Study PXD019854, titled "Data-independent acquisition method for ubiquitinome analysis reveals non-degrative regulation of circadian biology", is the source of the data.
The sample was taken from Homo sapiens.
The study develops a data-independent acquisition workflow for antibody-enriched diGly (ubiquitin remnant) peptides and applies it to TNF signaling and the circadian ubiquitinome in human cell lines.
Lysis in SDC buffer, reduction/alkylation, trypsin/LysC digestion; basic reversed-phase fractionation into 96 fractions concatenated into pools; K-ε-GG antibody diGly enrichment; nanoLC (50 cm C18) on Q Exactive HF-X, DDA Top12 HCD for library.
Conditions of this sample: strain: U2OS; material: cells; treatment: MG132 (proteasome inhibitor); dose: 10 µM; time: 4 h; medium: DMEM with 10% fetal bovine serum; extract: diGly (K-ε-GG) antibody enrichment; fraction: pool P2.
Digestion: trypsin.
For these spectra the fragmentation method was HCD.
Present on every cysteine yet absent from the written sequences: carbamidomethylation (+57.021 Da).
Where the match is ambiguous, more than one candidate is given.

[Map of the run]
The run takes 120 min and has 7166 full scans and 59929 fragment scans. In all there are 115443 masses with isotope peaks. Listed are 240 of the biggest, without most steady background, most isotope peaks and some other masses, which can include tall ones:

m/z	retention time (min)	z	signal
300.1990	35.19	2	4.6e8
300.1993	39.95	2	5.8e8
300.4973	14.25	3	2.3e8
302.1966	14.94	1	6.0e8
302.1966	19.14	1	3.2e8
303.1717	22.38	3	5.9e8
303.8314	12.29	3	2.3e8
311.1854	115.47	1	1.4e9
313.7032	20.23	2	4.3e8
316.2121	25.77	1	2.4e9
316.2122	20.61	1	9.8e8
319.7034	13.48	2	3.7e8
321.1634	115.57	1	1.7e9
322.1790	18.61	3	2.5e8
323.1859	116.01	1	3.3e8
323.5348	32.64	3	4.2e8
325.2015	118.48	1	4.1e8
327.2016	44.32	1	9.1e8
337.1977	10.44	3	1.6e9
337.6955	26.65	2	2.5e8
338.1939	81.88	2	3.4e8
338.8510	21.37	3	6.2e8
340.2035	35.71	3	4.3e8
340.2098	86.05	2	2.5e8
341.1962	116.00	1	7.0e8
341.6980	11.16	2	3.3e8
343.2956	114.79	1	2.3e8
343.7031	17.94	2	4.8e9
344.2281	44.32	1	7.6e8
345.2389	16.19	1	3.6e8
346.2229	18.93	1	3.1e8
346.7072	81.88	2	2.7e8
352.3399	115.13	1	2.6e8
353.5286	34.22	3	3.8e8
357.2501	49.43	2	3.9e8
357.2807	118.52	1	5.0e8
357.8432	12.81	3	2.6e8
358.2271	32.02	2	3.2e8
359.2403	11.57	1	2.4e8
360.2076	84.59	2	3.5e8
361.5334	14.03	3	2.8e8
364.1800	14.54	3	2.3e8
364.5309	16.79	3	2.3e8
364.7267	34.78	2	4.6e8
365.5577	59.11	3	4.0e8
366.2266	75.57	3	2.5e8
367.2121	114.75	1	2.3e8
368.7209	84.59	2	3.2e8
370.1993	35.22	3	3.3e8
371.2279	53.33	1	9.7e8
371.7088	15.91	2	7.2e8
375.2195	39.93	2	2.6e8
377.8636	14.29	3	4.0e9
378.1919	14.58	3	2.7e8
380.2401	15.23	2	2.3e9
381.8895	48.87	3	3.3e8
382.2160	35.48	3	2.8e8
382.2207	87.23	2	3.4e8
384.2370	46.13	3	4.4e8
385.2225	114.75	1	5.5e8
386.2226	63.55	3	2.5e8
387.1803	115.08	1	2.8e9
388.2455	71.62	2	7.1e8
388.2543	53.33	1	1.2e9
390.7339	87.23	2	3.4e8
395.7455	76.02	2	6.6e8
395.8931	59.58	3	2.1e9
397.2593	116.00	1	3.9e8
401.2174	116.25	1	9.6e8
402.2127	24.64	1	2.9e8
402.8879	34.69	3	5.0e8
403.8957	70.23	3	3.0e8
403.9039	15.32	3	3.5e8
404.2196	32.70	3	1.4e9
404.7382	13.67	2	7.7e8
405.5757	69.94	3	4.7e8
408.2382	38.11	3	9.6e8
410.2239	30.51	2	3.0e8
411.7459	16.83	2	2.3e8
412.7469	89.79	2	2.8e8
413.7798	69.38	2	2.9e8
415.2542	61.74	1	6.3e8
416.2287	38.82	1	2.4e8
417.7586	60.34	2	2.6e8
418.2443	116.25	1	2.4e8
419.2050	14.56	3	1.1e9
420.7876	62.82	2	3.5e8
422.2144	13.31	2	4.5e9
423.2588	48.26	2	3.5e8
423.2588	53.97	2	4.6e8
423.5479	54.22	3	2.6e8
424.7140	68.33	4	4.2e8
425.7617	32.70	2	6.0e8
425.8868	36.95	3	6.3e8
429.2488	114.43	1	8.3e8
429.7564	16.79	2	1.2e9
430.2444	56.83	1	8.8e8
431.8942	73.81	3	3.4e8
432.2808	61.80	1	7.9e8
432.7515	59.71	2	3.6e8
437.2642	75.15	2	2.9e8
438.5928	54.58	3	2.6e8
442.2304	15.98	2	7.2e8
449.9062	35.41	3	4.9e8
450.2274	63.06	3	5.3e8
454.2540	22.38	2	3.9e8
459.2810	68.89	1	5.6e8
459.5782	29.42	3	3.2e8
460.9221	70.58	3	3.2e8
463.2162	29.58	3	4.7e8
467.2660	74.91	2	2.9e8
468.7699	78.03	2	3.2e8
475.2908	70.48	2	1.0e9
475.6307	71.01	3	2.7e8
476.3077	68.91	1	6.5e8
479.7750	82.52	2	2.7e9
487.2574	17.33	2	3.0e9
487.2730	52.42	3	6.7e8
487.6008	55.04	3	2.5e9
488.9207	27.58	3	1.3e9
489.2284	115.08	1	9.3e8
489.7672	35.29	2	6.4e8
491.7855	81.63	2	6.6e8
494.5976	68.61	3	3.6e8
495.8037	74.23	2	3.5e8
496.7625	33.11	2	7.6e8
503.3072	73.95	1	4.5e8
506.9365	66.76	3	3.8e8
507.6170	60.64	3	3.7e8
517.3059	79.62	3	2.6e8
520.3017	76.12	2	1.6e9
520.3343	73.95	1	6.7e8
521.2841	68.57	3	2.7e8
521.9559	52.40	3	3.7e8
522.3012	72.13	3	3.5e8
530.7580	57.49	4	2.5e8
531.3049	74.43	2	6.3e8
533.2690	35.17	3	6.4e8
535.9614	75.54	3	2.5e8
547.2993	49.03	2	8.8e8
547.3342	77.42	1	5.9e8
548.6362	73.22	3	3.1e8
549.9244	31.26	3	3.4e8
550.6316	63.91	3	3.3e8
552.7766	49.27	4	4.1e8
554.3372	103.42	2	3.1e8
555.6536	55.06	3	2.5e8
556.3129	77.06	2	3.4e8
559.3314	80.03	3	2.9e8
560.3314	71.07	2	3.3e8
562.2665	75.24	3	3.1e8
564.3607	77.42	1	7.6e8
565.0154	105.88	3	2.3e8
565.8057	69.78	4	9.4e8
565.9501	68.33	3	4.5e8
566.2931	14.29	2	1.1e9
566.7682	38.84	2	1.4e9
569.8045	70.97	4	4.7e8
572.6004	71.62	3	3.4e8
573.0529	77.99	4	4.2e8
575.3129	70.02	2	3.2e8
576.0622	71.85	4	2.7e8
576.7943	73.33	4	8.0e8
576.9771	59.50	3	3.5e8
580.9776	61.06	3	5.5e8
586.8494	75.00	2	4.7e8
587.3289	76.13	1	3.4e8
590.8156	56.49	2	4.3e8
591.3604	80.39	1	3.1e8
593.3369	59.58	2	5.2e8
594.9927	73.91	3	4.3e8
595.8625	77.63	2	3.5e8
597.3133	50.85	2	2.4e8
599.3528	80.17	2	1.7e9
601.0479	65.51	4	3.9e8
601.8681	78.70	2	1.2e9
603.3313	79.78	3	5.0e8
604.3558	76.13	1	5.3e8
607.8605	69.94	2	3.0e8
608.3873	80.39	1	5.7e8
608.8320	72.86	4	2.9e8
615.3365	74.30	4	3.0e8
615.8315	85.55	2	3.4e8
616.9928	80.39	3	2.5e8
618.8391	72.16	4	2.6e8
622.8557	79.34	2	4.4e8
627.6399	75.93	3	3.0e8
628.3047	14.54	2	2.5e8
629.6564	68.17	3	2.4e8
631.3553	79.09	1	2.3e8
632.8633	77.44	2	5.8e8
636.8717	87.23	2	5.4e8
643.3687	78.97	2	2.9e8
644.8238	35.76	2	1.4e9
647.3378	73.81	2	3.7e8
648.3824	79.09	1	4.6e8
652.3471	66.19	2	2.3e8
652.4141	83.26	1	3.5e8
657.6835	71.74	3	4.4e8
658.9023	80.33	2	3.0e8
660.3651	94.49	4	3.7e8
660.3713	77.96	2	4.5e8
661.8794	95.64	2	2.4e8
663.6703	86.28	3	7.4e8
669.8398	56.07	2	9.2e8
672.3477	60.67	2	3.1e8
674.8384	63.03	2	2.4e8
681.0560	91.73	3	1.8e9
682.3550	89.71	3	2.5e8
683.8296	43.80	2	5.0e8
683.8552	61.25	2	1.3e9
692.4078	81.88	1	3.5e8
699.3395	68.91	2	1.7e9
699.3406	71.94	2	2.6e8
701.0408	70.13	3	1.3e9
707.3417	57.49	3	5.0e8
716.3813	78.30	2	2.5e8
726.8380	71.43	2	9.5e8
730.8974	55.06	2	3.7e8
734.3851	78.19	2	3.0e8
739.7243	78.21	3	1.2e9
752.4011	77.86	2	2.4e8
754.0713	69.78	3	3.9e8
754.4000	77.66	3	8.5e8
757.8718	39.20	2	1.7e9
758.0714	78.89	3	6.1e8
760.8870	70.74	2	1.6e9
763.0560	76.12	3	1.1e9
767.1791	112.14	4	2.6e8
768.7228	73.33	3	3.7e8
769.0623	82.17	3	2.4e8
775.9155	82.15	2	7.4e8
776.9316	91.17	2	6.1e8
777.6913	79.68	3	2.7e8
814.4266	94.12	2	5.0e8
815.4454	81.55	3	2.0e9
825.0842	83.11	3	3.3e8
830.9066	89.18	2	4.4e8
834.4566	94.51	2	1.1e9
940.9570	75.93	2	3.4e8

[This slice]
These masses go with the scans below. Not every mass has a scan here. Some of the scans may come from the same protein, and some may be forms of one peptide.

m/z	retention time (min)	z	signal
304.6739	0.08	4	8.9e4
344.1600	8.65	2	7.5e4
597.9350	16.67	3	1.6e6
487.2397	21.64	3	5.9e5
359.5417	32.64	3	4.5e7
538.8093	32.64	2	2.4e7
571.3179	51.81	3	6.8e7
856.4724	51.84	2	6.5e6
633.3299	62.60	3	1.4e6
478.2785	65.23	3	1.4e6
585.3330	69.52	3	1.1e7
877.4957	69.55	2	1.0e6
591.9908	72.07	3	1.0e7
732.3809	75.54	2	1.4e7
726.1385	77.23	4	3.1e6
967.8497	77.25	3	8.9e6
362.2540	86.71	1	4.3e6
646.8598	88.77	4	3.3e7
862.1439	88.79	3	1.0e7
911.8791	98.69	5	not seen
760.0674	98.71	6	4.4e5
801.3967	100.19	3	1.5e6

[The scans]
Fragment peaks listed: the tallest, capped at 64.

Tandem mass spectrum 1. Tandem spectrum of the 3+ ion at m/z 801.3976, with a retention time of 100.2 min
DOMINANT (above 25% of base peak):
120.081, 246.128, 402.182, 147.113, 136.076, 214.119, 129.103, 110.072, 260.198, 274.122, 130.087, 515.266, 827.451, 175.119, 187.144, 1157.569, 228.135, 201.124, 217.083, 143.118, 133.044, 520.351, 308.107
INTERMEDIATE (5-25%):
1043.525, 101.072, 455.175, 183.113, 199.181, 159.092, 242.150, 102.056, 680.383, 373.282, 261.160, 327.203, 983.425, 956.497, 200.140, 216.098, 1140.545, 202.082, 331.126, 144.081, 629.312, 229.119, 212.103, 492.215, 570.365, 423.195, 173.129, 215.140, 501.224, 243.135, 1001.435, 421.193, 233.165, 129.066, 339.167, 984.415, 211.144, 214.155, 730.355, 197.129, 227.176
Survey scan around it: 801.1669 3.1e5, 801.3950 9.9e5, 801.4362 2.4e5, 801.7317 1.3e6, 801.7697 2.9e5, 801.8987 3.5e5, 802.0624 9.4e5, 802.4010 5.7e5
Proposed sequence: CIQINTDSSLLNSEFCFILK
Assignment confidence: 0.99
Peaks accounted for: Imm-Q 101.072, Imm-E 102.056, Imm-F 120.081, y1-H2O 129.103, y1-NH3 130.087, a1 133.044, y1 147.113, int(SL-CO) 173.129, int(SL-H2O) 183.113, y3++ 187.144, int(LL-CO) 199.181, int(IN-CO) 200.140, int(SL) 201.124, int(NS) 202.082, int(IQ-CO) 214.155, int(NT) 216.098, int(TD) 217.083, int(LL) 227.176, int(IN) 228.135, int(FI-CO) 233.165, int(IQ) 242.150, a2 246.128, y2 260.198, int(FI) 261.160, b2 274.122, int(FC) 308.107, int(NTD) 331.126, y3 373.282, b3 402.182, int(CFI) 421.193, int(FCF) 455.175, b4 515.266, y4 520.351, b5 629.312, y5 680.383, b6 730.355, y6 827.451, y7 956.497, b9-H2O 1001.435, y8 1043.525, y9-NH3 1140.545, y9 1157.569

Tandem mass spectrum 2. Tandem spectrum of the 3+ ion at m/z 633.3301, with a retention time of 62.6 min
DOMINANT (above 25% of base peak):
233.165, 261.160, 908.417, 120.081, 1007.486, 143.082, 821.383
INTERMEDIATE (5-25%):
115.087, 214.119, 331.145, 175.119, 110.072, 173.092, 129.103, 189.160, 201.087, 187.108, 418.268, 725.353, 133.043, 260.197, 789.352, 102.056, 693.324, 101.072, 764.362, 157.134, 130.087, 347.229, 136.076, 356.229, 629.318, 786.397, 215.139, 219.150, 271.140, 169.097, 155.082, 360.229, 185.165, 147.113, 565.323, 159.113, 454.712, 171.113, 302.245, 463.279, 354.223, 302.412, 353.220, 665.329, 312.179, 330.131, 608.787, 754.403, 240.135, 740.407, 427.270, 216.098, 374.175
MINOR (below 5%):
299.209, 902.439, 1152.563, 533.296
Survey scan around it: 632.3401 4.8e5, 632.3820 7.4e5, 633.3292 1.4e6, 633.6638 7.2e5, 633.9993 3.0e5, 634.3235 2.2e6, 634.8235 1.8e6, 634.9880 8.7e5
Proposed sequence: AAALK[+114.0429]LGQELCGM[+15.9949]LHR
Assignment confidence: 0.99
Peaks accounted for: Imm-Q 101.072, Imm-E 102.056, Imm-H 110.072, a2 115.087, Imm-C(cam) 133.043, b2 143.082, y1 175.119, b3 214.119, y2 312.179, y5-CH4SO 565.323, y10++ 608.787, y5 629.318, y11++ 665.329, y6-CH4SO 725.353, y12++ 786.397, y6 789.352, y7 902.439, y10-CH4SO 1152.563

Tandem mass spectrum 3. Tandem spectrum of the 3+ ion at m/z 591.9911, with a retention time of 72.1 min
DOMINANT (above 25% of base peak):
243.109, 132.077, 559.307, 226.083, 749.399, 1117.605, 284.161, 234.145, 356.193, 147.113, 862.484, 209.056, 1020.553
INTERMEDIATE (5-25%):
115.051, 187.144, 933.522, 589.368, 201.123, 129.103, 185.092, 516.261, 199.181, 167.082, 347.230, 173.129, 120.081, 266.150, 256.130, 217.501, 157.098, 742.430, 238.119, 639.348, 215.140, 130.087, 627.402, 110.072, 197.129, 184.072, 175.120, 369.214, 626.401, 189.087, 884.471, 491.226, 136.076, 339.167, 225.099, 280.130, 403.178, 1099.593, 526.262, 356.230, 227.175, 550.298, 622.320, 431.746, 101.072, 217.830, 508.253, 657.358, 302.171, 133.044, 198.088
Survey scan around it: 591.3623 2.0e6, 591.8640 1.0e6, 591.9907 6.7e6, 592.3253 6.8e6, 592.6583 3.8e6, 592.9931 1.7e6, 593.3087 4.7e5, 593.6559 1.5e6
Proposed sequence: NQLTSLPSAICK[+114.0429]LSK
Assignment confidence: 0.99
Peaks accounted for: Imm-Q 101.072, y1-H2O 129.103, y1-NH3 130.087, Imm-C(cam) 133.044, y1 147.113, int(PS-CO) 157.098, int(PS-H2O) 167.082, int(SL-CO) 173.129, int(PS) 185.092, int(LT-CO) 187.144, int(TS) 189.087, int(LT-H2O) 197.129, int(SL) 201.123, int(LT) 215.140, b2-H2O 225.099, b2-NH3 226.083, y2 234.145, int(PSA-H2O) 238.119, b2 243.109, int(PSA) 256.130, int(LTS-H2O) 284.161, int(LTS) 302.171, b3-NH3 339.167, y3 347.230, b3 356.193, int(K[+114.0429]L) 356.230, int(LPSA) 369.214, int(CK[+114.0429]) 403.178, y6++ 431.746, int(ICK[+114.0429]) 516.261, b5-H2O 526.262, y9-H2O++ 550.298, y9++ 559.307, y4 589.368, b6-H2O 639.348, b6 657.358, y5 749.399, y6 862.484, y7 933.522, y8 1020.553, y9-H2O 1099.593, y9 1117.605

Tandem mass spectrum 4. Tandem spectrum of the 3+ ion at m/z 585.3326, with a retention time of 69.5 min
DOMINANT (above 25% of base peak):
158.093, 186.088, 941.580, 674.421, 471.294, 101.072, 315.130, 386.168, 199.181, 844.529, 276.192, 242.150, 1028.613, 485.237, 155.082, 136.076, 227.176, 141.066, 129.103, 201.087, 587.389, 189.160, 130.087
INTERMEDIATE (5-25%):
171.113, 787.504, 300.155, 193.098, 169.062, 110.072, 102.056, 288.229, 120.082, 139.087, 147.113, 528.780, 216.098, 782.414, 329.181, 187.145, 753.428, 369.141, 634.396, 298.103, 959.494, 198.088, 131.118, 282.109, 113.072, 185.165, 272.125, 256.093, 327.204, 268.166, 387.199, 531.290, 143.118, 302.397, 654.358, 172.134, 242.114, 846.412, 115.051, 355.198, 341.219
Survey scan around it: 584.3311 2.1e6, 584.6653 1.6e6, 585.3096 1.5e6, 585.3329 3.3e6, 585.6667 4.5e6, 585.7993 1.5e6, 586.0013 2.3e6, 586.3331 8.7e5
Proposed sequence: NAEAVLQSPGLSGKVKR
Assignment confidence: 0.90
Peaks accounted for: Imm-E 102.056, int(AV-CO) 143.118, int(PG) 155.082, a2 158.093, b2-NH3 169.062, int(AV) 171.113, b2 186.088, int(AE) 201.087, int(QS) 216.098, int(SPG) 242.114, int(LQ) 242.150, b3-NH3 298.103, int(EAV) 300.155, b3 315.130, int(LQS) 329.181, b4-NH3 369.141, b4 386.168, y9++ 471.294, b5 485.237, y5 587.389, y6 674.421, y7 787.504, y8 844.529, y9 941.580, y10 1028.613

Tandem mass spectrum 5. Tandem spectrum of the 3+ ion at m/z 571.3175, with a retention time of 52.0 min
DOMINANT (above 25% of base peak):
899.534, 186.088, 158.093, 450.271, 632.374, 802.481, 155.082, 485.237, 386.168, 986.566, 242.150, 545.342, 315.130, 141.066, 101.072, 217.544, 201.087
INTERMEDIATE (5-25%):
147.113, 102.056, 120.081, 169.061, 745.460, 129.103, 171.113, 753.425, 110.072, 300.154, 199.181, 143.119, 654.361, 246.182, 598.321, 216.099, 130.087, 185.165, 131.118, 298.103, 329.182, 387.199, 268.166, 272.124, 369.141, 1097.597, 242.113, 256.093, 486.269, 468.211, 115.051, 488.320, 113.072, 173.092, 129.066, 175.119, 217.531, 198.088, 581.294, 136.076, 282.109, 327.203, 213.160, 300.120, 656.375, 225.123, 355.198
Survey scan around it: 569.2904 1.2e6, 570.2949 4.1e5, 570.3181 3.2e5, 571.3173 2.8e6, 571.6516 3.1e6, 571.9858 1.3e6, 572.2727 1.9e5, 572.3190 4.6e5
Compared with scan 4, this peptide measures about 42.05 Da lighter. Recurring here: that scan's b2, b3, b4 and b5. Shifted by that mass: that scan's y5 to 545.342 (y4 here), y6 to 632.374 (y5 here), y7 to 745.460 (y6 here), y8 to 802.481 (y7 here), y9 to 899.534 (y8 here).
Proposed sequence: NAEAVLQSPGLSGK[+114.0429]VK
Assignment confidence: 0.99
Peaks accounted for: Imm-Q 101.072, Imm-E 102.056, y1-H2O 129.103, y1-NH3 130.087, int(AV-CO) 143.119, y1 147.113, int(PG) 155.082, a2 158.093, b2-NH3 169.061, int(AV) 171.113, int(AE-CO) 173.092, int(VL-CO) 185.165, b2 186.088, int(QS-H2O) 198.088, int(AE) 201.087, int(VL) 213.160, int(QS) 216.099, int(SPG) 242.113, int(LQ) 242.150, y2 246.182, int(PGL) 268.166, int(AEA) 272.124, b3-NH3 298.103, int(EAV) 300.154, b3 315.130, int(LQS) 329.182, int(SPGL) 355.198, b4-NH3 369.141, b4 386.168, int(SGK[+114.0429]) 387.199, y8++ 450.271, b5-NH3 468.211, b5 485.237, int(SGK[+114.0429]V) 486.269, y3 488.320, y4 545.342, b6-NH3 581.294, b6 598.321, y5 632.374, int(PGLSGK[+114.0429]) 654.361, y6 745.460, y7 802.481, y8 899.534, y9 986.566, y10-NH3 1097.597

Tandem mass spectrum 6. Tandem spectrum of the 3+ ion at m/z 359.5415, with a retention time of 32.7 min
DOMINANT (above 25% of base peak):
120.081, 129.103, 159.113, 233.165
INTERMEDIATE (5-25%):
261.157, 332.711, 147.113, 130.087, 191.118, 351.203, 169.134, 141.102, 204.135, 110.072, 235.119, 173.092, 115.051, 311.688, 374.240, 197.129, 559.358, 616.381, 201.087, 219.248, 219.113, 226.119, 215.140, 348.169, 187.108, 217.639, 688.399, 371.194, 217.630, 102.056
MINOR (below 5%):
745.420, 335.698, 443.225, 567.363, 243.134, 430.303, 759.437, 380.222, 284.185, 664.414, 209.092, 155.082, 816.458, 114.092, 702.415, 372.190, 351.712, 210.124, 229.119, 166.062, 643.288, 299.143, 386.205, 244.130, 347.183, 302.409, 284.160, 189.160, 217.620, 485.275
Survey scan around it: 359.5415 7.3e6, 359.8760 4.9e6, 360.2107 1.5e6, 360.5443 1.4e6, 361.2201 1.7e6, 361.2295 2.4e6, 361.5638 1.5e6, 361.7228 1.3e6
Proposed sequence: LFAEK[+114.0429]INK
Assignment confidence: 0.99
Peaks accounted for: Imm-E 102.056, Imm-F 120.081, y1-H2O 129.103, y1-NH3 130.087, y1 147.113, a2 233.165, y2-NH3 244.130, b2 261.157, y3 374.240, b4-H2O 443.225, int(EK[+114.0429]I) 485.275, y4 616.381, y5 745.420, b6 816.458

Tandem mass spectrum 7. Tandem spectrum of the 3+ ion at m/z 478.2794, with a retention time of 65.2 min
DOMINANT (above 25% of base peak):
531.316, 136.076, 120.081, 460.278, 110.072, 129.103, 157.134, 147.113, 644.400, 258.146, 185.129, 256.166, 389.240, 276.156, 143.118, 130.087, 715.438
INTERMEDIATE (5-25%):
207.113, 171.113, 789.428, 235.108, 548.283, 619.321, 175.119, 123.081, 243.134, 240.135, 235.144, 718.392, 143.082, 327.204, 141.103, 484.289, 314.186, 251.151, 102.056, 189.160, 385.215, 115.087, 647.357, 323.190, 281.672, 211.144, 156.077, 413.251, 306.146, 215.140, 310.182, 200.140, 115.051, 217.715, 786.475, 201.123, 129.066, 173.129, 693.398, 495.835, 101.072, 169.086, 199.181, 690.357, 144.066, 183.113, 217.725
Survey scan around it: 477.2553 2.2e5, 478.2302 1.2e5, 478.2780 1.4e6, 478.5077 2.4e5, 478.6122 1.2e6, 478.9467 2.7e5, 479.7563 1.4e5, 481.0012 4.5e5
Proposed sequence: VAK[+114.0429]AYAALAALEK
Assignment confidence: 0.99
Peaks accounted for: Imm-E 102.056, int(AA-CO) 115.087, y1-H2O 129.103, y1-NH3 130.087, Imm-Y 136.076, int(AA) 143.082, a2 143.118, y1 147.113, int(AL-CO) 157.134, b2 171.113, int(AL) 185.129, int(AY-CO) 207.113, int(LE-CO) 215.140, int(AY) 235.108, int(LE) 243.134, int(AAL) 256.166, y2-H2O 258.146, y2 276.156, int(AYA) 306.146, int(AK[+114.0429]) 314.186, int(AALA) 327.204, y3 389.240, b3 413.251, y4 460.278, b4 484.289, y5 531.316, int(AK[+114.0429]AY) 548.283, y6 644.400, b5 647.357, y7 715.438, b6 718.392, y8 786.475, b7 789.428

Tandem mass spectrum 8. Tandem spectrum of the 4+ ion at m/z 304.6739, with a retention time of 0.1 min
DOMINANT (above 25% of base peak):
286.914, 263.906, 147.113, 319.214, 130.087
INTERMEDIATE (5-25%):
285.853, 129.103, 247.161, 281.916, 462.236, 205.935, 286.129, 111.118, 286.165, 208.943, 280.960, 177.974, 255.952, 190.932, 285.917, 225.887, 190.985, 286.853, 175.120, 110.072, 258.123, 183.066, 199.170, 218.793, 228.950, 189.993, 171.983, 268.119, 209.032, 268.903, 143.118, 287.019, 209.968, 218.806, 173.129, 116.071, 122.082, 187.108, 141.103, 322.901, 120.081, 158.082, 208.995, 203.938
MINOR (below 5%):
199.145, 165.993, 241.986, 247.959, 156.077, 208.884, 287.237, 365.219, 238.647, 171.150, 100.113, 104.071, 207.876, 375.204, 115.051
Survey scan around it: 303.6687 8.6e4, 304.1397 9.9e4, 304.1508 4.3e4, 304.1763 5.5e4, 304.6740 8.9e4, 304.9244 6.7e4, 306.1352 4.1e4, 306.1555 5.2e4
Proposed sequence: unassigned

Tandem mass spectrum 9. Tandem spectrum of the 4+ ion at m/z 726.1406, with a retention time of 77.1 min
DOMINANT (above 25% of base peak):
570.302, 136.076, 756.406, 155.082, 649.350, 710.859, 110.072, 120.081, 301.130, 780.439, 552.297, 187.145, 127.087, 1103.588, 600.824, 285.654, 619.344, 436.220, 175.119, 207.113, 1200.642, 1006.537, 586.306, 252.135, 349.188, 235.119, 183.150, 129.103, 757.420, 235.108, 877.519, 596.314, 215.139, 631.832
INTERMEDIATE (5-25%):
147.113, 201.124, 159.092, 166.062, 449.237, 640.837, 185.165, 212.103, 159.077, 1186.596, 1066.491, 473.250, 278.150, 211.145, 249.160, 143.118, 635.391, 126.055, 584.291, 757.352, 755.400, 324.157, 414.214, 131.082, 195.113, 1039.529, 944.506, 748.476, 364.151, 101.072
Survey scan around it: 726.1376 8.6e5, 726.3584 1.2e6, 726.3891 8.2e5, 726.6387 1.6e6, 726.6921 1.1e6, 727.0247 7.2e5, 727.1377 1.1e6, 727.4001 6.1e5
Proposed sequence: YITAHGLPPTASALGPGPPPPEPLPGSGPR
Assignment confidence: 0.90
Peaks accounted for: Imm-H 110.072, int(GP-CO) 127.087, int(AS-CO) 131.082, Imm-Y 136.076, int(GP) 155.082, int(AS) 159.077, y1 175.119, int(LP-CO) 183.150, int(IT-CO) 187.145, int(PP) 195.113, int(LP) 211.145, int(GPG) 212.103, int(IT) 215.139, a2 249.160, int(PGP) 252.135, y6++ 285.654, int(PPE) 324.157, int(PGPP) 349.188, b4 449.237, y5 473.250, y11++ 552.297, y6 570.302, b12-H2O++ 596.314, y12++ 600.824, b13-H2O++ 631.832, b13++ 640.837, y13++ 649.350, b7 756.406, y8 780.439, y10 1006.537, y11 1103.588, y12 1200.642
Probable co-eluting peptide: YHIDLDPHFNDILGQHSR [z=3] - b2 301.130, b3 414.214, y5 584.291, b6 757.352, y9 1039.529, y10 1186.596

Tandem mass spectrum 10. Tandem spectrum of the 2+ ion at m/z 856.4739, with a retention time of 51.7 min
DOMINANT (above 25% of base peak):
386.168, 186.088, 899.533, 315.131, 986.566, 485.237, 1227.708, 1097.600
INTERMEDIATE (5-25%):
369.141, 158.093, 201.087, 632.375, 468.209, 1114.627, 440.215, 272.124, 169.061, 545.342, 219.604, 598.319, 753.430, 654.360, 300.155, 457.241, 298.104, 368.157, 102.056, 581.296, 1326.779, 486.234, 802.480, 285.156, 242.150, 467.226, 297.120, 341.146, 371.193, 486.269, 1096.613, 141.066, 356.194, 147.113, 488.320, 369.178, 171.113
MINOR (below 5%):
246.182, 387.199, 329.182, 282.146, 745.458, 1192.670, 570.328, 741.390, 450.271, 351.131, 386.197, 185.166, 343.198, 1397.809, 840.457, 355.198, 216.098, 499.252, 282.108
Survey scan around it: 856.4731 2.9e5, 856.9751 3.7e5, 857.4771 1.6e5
Same neutral mass as scan 5, at another charge and at about the same time. Recurring here: that scan's y3, y4, y5, y6, y7, y8, y8++ and y9.
Proposed sequence: NAEAVLQSPGLSGK[+114.0429]VK
Assignment confidence: 0.99
Peaks accounted for: Imm-E 102.056, y1 147.113, a2 158.093, b2-NH3 169.061, int(AV) 171.113, b2 186.088, int(AE) 201.087, int(QS) 216.098, int(LQ) 242.150, y2 246.182, int(AEA) 272.124, int(EAV-H2O) 282.146, b3-H2O 297.120, b3-NH3 298.104, int(EAV) 300.155, b3 315.131, int(LQS) 329.182, int(SPGL) 355.198, b4-H2O 368.157, b4-NH3 369.141, int(AEAV) 371.193, b4 386.168, int(SGK[+114.0429]) 387.199, y8++ 450.271, a5 457.241, b5-H2O 467.226, b5-NH3 468.209, b5 485.237, int(SGK[+114.0429]V) 486.269, y3 488.320, y4 545.342, a6 570.328, b6-NH3 581.296, b6 598.319, y5 632.375, int(PGLSGK[+114.0429]) 654.360, y6 745.458, y7 802.480, y8 899.533, y9 986.566, y10-H2O 1096.613, y10-NH3 1097.600, y10 1114.627, y11 1227.708, y12 1326.779, y13 1397.809

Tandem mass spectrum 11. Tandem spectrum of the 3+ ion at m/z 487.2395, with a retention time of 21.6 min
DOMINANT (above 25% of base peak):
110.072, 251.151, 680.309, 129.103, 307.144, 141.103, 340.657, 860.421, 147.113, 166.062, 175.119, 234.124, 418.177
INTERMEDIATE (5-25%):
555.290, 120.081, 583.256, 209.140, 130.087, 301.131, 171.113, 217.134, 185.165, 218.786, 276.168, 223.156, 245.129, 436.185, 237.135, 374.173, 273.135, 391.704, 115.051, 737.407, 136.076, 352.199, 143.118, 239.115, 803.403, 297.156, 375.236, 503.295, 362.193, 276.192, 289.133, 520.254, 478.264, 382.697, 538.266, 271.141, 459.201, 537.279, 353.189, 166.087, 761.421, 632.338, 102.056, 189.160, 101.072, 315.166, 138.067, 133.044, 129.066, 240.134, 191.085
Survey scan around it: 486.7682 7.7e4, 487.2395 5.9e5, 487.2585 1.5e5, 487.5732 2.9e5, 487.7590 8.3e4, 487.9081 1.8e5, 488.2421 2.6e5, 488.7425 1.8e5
Proposed sequence: no peptide assigned

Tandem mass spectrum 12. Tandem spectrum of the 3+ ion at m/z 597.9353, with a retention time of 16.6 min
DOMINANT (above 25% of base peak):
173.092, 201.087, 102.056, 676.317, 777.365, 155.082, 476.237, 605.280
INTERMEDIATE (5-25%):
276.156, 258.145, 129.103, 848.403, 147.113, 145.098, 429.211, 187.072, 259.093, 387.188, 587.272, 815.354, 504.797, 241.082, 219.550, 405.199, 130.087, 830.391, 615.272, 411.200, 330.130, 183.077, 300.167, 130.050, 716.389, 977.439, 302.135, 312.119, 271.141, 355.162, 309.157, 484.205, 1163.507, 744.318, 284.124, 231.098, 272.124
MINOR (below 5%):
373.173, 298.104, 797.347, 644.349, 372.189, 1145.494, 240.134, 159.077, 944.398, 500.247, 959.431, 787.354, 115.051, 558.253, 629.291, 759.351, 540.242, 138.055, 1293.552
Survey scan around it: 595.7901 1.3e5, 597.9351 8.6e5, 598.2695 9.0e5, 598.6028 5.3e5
Proposed sequence: AEGK[+114.0429]EGEEATAEAEEK
Assignment confidence: 0.99
Peaks accounted for: Imm-E 102.056, y1-H2O 129.103, y1-NH3 130.087, y1 147.113, int(EG-CO) 159.077, a2 173.092, b2-H2O 183.077, int(EG) 187.072, b2 201.087, int(EE-CO) 231.098, int(EE-H2O) 241.082, y2-H2O 258.145, int(EE) 259.093, int(AEA) 272.124, y2 276.156, int(EAT-H2O) 284.124, int(GK[+114.0429]) 300.167, int(EAT) 302.135, int(EEA-H2O) 312.119, int(EEA) 330.130, int(K[+114.0429]E) 372.189, int(EATA) 373.173, y3-H2O 387.188, y3 405.199, int(EGK[+114.0429]-H2O) 411.200, int(EGK[+114.0429]) 429.211, y4 476.237, b4 500.247, int(EGK[+114.0429]E) 558.253, y5-H2O 587.272, y5 605.280, b5 629.291, y6 676.317, y7-H2O 759.351, y7 777.365, y14-H2O++ 787.354, b7-H2O 797.347, b7 815.354, y8-H2O 830.391, y8 848.403, b8 944.398, y9-H2O 959.431, y9 977.439, y11-H2O 1145.494, y11 1163.507

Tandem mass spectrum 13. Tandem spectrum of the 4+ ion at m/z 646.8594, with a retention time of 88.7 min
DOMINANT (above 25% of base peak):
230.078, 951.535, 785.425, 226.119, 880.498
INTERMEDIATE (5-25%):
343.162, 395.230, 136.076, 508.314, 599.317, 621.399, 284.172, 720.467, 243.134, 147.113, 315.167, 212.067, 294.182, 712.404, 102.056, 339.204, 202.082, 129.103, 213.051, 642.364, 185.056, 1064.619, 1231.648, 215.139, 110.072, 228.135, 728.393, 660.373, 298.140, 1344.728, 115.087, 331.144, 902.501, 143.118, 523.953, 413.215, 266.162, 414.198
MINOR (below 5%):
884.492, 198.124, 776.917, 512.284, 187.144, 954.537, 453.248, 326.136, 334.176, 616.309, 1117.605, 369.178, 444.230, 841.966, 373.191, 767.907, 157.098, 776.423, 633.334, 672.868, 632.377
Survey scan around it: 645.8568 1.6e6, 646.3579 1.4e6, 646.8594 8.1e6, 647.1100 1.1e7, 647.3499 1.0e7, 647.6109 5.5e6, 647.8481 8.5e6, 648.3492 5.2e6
Proposed sequence: VGLGLGYLELPQINYK[+114.0429]LSVEHK
Assignment confidence: 0.99
Peaks accounted for: Imm-E 102.056, Imm-H 110.072, a2 129.103, Imm-Y 136.076, y1 147.113, b2 157.098, int(GLG) 228.135, y2-H2O 266.162, y2 284.172, int(LGY) 334.176, int(LPQ) 339.204, y3 413.215, int(PQIN) 453.248, y4 512.284, y12+++ 523.953, y5 599.317, int(PQINY) 616.309, a7 632.377, int(INYK[+114.0429]) 633.334, b7 660.373, y10++ 672.868, y6 712.404, y12-H2O++ 776.423, y12-NH3++ 776.917, y12++ 785.425, y13++ 841.966, b9-H2O 884.492, b9 902.501, y7 954.537, y8 1117.605, y9 1231.648, y10 1344.728
Probable co-eluting peptide: DNIACVILTFK [z=2] - b2 230.078, y2 294.182, b3 343.162, y3 395.230, b4 414.198, y4 508.314, y5 621.399, y6 720.467, y7 880.498, y8 951.535, y9 1064.619

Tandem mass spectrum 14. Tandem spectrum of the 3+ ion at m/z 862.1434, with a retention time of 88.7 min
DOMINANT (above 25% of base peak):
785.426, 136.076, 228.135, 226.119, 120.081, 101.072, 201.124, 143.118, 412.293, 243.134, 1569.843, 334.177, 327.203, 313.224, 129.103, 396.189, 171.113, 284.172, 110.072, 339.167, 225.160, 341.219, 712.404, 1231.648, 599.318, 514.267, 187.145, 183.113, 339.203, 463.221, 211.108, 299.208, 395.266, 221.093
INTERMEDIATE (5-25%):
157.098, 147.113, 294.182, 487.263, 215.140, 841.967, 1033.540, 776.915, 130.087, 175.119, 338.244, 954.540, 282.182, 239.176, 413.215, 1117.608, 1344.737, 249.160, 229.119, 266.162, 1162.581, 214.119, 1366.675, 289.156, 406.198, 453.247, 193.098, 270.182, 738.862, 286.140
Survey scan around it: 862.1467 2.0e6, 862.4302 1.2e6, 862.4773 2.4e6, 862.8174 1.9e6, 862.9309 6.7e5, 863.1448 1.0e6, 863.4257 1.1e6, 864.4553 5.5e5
The same neutral mass as scan 13, at another charge and at about the same time. Shared peaks include that scan's y5, y6, y7, y8, y9, y10, y12++ and y13++.
Proposed sequence: VGLGLGYLELPQINYK[+114.0429]LSVEHK
Assignment confidence: 0.99
Peaks accounted for: Imm-Q 101.072, Imm-H 110.072, a2 129.103, y1-NH3 130.087, Imm-Y 136.076, y1 147.113, b2 157.098, int(GLG) 228.135, y2-H2O 266.162, b3 270.182, y2 284.172, a4 299.208, b4 327.203, int(LGY) 334.177, int(LPQ) 339.203, int(GLGL) 341.219, y3-NH3 396.189, int(YLE) 406.198, y3 413.215, int(PQIN) 453.247, int(GYLE) 463.221, y5 599.318, y6 712.404, y12-NH3++ 776.915, y12++ 785.426, y13++ 841.967, y7 954.540, y8 1117.608, y9 1231.648, y10 1344.737, y12 1569.843
Probable co-eluting peptide: EVQGFESATFLGYFK [z=2] - b2 229.119, y2 294.182, y4 514.267, y9 1033.540, y10 1162.581, y12 1366.675

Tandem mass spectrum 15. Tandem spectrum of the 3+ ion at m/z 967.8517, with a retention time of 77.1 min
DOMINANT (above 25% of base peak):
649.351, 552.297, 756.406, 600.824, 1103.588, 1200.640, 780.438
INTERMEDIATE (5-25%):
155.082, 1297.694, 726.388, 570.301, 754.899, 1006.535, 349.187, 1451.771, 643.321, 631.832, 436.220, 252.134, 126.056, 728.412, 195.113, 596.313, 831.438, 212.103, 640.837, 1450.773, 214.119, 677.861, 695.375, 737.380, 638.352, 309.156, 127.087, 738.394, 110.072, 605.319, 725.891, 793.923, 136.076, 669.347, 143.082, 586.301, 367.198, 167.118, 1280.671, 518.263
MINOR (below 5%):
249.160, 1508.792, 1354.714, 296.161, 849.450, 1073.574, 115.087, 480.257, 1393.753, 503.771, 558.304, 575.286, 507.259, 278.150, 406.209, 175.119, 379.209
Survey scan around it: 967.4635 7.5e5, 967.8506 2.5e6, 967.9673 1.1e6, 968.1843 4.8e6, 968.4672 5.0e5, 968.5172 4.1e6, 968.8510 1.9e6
The same neutral mass as scan 9, in a different charge state and at about the same time. Shared peaks include scan 9's y6, y8, y10, y11, y11++, y12, y12++ and y13++.
Proposed sequence: YITAHGLPPTASALGPGPPPPEPLPGSGPR
Assignment confidence: 0.99
Peaks accounted for: Imm-H 110.072, int(GP-CO) 127.087, Imm-Y 136.076, int(GP) 155.082, int(PP-CO) 167.118, y1 175.119, int(PP) 195.113, int(GPG) 212.103, a2 249.160, int(PGP) 252.134, int(PPT-H2O) 278.150, int(PPT) 296.161, int(GPGP) 309.156, int(PGPP) 349.187, int(PPTA) 367.198, int(AHGL) 379.209, y10++ 503.771, int(PPPPE) 518.263, y11++ 552.297, a5 558.304, y6 570.301, b5 586.301, b12-H2O++ 596.313, y12++ 600.824, b12++ 605.319, b13-H2O++ 631.832, b13++ 640.837, b6 643.321, y13++ 649.351, y14-NH3++ 669.347, y14++ 677.861, b15++ 725.891, y15++ 726.388, a7 728.412, b7-H2O 738.394, y16++ 754.899, b7 756.406, y8 780.438, b17-H2O++ 793.923, y10 1006.535, y23++ 1073.574, y11 1103.588, y12 1200.640, b13 1280.671, y13 1297.694, y14 1354.714, b14 1393.753, b15 1450.773, y15 1451.771, y16 1508.792

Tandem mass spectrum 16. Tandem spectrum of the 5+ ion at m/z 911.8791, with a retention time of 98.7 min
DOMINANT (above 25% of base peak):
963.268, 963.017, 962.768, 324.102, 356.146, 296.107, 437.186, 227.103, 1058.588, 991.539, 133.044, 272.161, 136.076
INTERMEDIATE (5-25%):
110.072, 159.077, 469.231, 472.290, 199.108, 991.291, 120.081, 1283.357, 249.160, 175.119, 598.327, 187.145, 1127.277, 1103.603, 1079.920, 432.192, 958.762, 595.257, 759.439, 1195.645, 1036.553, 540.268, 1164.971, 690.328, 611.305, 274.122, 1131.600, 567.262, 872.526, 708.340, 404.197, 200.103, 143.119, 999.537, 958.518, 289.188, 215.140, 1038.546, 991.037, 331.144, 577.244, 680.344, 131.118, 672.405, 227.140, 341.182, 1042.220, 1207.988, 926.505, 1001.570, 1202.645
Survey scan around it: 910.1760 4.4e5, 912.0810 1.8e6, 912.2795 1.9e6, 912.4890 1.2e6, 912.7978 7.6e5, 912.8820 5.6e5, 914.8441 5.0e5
Proposed sequence: TGLCYLPEELAALQK[+114.0429]LEHLSVSHNNLTTLHGELSSLPSLR
Assignment confidence: 0.99
Peaks accounted for: Imm-H 110.072, Imm-C(cam) 133.044, Imm-Y 136.076, b2 159.077, y1 175.119, b3 272.161, int(GLC) 331.144, int(PEE) 356.146, a4 404.197, b4 432.192, int(LCY) 437.186, int(LPEE) 469.231, y4 472.290, int(PEELA) 540.268, a5 567.262, b5-H2O 577.244, b5 595.257, y11++ 598.327, int(PEELAA) 611.305, y6 672.405, a6 680.344, b6-H2O 690.328, b6 708.340, y7 759.439, y8 872.526, y17++ 926.505, y26+++ 999.537, y9 1001.570, y19++ 1038.546, y27+++ 1042.220, y10 1058.588, y28+++ 1079.920, y29+++ 1103.603, y30+++ 1127.277, y21++ 1131.600, y31+++ 1164.971, y11 1195.645, y32+++ 1207.988, y34+++ 1283.357

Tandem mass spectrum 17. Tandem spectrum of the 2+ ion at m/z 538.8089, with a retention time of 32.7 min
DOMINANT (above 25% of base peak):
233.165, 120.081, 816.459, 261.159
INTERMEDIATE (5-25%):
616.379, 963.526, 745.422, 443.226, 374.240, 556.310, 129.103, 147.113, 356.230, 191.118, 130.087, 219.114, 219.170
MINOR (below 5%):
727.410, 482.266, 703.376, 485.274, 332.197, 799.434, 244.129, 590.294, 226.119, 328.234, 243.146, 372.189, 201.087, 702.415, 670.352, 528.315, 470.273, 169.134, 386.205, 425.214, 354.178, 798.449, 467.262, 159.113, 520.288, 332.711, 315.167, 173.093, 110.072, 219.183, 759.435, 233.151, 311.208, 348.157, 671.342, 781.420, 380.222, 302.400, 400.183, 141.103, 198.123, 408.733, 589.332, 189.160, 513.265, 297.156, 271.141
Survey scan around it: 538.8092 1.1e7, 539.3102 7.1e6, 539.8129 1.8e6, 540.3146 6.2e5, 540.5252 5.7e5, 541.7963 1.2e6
The same neutral mass as scan 6, in a different charge state and at about the same time. Shared peaks include that scan's b2, b6, y1, y3, y4 and y5.
Proposed sequence: LFAEK[+114.0429]INK
Assignment confidence: 0.99
Peaks accounted for: Imm-F 120.081, y1-H2O 129.103, y1-NH3 130.087, y1 147.113, int(AE-CO) 173.093, int(FA-CO) 191.118, int(AE) 201.087, int(FA) 219.114, a2 233.165, b2-H2O 243.146, y2-NH3 244.129, b2 261.159, b3 332.197, int(FAE) 348.157, int(EK[+114.0429]-H2O) 354.178, y3-H2O 356.230, int(EK[+114.0429]) 372.189, y3 374.240, b6++ 408.733, b4-H2O 443.226, int(EK[+114.0429]I-H2O) 467.262, int(K[+114.0429]IN) 470.273, y7++ 482.266, int(EK[+114.0429]I) 485.274, int(AEK[+114.0429]I) 556.310, int(FAEK[+114.0429]) 590.294, y4 616.379, b5 703.376, y5-H2O 727.410, y5 745.422, b6-H2O 798.449, b6-NH3 799.434, b6 816.459, y7 963.526

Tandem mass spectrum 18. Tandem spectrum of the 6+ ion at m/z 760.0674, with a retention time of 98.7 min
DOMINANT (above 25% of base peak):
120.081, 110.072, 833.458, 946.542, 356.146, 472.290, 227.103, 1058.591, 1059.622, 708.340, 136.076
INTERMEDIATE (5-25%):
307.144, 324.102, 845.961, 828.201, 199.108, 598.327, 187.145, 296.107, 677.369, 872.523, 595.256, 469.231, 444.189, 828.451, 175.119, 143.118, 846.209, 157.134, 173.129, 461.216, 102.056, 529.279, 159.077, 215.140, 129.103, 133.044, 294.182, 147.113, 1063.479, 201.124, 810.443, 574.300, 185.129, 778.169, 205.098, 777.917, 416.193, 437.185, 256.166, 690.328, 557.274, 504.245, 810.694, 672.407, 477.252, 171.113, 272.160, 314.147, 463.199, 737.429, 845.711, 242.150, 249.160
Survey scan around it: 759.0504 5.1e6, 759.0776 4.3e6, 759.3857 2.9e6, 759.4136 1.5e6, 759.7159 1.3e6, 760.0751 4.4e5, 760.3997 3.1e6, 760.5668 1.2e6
Same neutral mass as scan 16, in a different charge state and at about the same time. Shared peaks include that scan's b5, b6, y1, y4, y6, y8, y10 and y11++.
Proposed sequence: TGLCYLPEELAALQK[+114.0429]LEHLSVSHNNLTTLHGELSSLPSLR
Assignment confidence: 0.90
Peaks accounted for: Imm-E 102.056, Imm-H 110.072, Imm-C(cam) 133.044, Imm-Y 136.076, b2 159.077, y1 175.119, int(LAA) 256.166, b3 272.160, int(PEE) 356.146, int(LCY) 437.185, int(LPEE) 469.231, y4 472.290, b5 595.256, y11++ 598.327, y6 672.407, b6-H2O 690.328, b6 708.340, y8 872.523, y10 1058.591, b9 1063.479
Probable co-eluting peptide: FGANAILGVSLAVCK [z=2] - y1 147.113, b2 205.098, y2 307.144, b5 461.216, y4 477.252, b6 574.300, y6 677.369, y8 833.458, y9 946.542, y10 1059.622

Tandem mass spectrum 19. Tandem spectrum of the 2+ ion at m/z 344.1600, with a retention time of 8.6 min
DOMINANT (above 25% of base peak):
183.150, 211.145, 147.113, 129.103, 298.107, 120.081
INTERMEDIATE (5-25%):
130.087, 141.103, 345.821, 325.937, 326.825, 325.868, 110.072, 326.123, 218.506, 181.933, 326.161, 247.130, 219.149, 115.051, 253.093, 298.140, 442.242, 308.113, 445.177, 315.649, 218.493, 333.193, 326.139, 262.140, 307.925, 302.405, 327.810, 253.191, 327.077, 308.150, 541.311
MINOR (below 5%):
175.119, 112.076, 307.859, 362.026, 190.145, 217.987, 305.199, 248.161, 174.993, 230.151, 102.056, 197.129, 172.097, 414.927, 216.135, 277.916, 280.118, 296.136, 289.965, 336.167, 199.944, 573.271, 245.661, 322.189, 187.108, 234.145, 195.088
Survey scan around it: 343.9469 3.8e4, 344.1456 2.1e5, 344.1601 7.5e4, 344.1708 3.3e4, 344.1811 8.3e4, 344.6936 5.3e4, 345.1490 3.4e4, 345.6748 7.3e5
Proposed sequence: unidentified

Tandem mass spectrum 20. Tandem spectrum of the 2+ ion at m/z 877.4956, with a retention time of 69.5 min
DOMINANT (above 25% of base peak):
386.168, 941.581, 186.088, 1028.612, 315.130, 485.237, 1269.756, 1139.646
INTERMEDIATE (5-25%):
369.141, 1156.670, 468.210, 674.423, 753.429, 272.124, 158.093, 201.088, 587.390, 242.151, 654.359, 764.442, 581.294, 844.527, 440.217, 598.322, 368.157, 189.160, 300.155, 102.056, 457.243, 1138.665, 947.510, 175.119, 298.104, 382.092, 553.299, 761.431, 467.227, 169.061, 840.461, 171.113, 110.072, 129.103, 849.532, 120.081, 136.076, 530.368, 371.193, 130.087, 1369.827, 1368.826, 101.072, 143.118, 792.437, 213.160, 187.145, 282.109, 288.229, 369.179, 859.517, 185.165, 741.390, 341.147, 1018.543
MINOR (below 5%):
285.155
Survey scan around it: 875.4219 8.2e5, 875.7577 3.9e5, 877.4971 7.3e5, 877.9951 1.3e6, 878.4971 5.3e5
The same neutral mass as scan 4, in a different charge state and at about the same time. The peaks in common include that scan's b3, b4, b5, y5, y6, y8, y9 and y10.
Proposed sequence: NAEAVLQSPGLSGKVKR
Assignment confidence: 0.90
Peaks accounted for: Imm-Q 101.072, Imm-E 102.056, int(AV-CO) 143.118, a2 158.093, b2-NH3 169.061, int(AV) 171.113, y1 175.119, int(VL-CO) 185.165, b2 186.088, int(AE) 201.088, int(VL) 213.160, int(LQ) 242.151, int(AEA) 272.124, b3-NH3 298.104, int(EAV) 300.155, b3 315.130, b4-H2O 368.157, b4-NH3 369.141, int(AEAV) 371.193, b4 386.168, b5-H2O 467.227, b5-NH3 468.210, b5 485.237, y4 530.368, b6-NH3 581.294, y5 587.390, b6 598.322, y6 674.423, y8 844.527, y9 941.581, y10 1028.612, y11-H2O 1138.665, y11-NH3 1139.646, y11 1156.670, y12 1269.756, y13 1368.826, y13 isotope 1369.827

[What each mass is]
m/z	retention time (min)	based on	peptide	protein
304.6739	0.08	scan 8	no label	-
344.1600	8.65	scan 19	no label	-
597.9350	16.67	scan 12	AEGK[+114.0429]EGEEATAEAEEK	FLII
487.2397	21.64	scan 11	no label	-
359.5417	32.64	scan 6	LFAEK[+114.0429]INK	FLII
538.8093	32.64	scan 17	LFAEK[+114.0429]INK	FLII
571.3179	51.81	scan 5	NAEAVLQSPGLSGK[+114.0429]VK	FLII
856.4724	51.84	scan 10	NAEAVLQSPGLSGK[+114.0429]VK	FLII
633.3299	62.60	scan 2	AAALK[+114.0429]LGQELCGM[+15.9949]LHR	FLII
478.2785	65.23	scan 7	VAK[+114.0429]AYAALAALEK	ILF3
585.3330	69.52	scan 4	NAEAVLQSPGLSGKVKR	FLII
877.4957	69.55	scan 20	NAEAVLQSPGLSGKVKR	FLII
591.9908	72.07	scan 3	NQLTSLPSAICK[+114.0429]LSK	FLII
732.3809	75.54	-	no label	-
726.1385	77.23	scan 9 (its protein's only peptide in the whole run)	YITAHGLPPTASALGPGPPPPEPLPGSGPR	VPS72 (rests on one peptide)
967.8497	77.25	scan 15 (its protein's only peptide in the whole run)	YITAHGLPPTASALGPGPPPPEPLPGSGPR	VPS72 (rests on one peptide)
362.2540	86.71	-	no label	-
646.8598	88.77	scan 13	VGLGLGYLELPQINYK[+114.0429]LSVEHK	FLII
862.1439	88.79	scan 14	VGLGLGYLELPQINYK[+114.0429]LSVEHK	FLII
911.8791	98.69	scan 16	TGLCYLPEELAALQK[+114.0429]LEHLSVSHNNLTTLHGELSSLPSLR	FLII
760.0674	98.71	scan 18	TGLCYLPEELAALQK[+114.0429]LEHLSVSHNNLTTLHGELSSLPSLR	FLII
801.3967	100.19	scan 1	CIQINTDSSLLNSEFCFILK	FLII

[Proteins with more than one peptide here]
- Scans 1, 2, 3, 4, 5, 6, 10, 12, 13, 14, 16, 17, 18 and 20: 9 peptides of Protein flightless-1 homolog (FLII, Q13045). These scans cover residues 43-82, 279-293, 674-681, 731-752, 798-813, 849-865, 959-974 and 1070-1089 of its 1269 residues.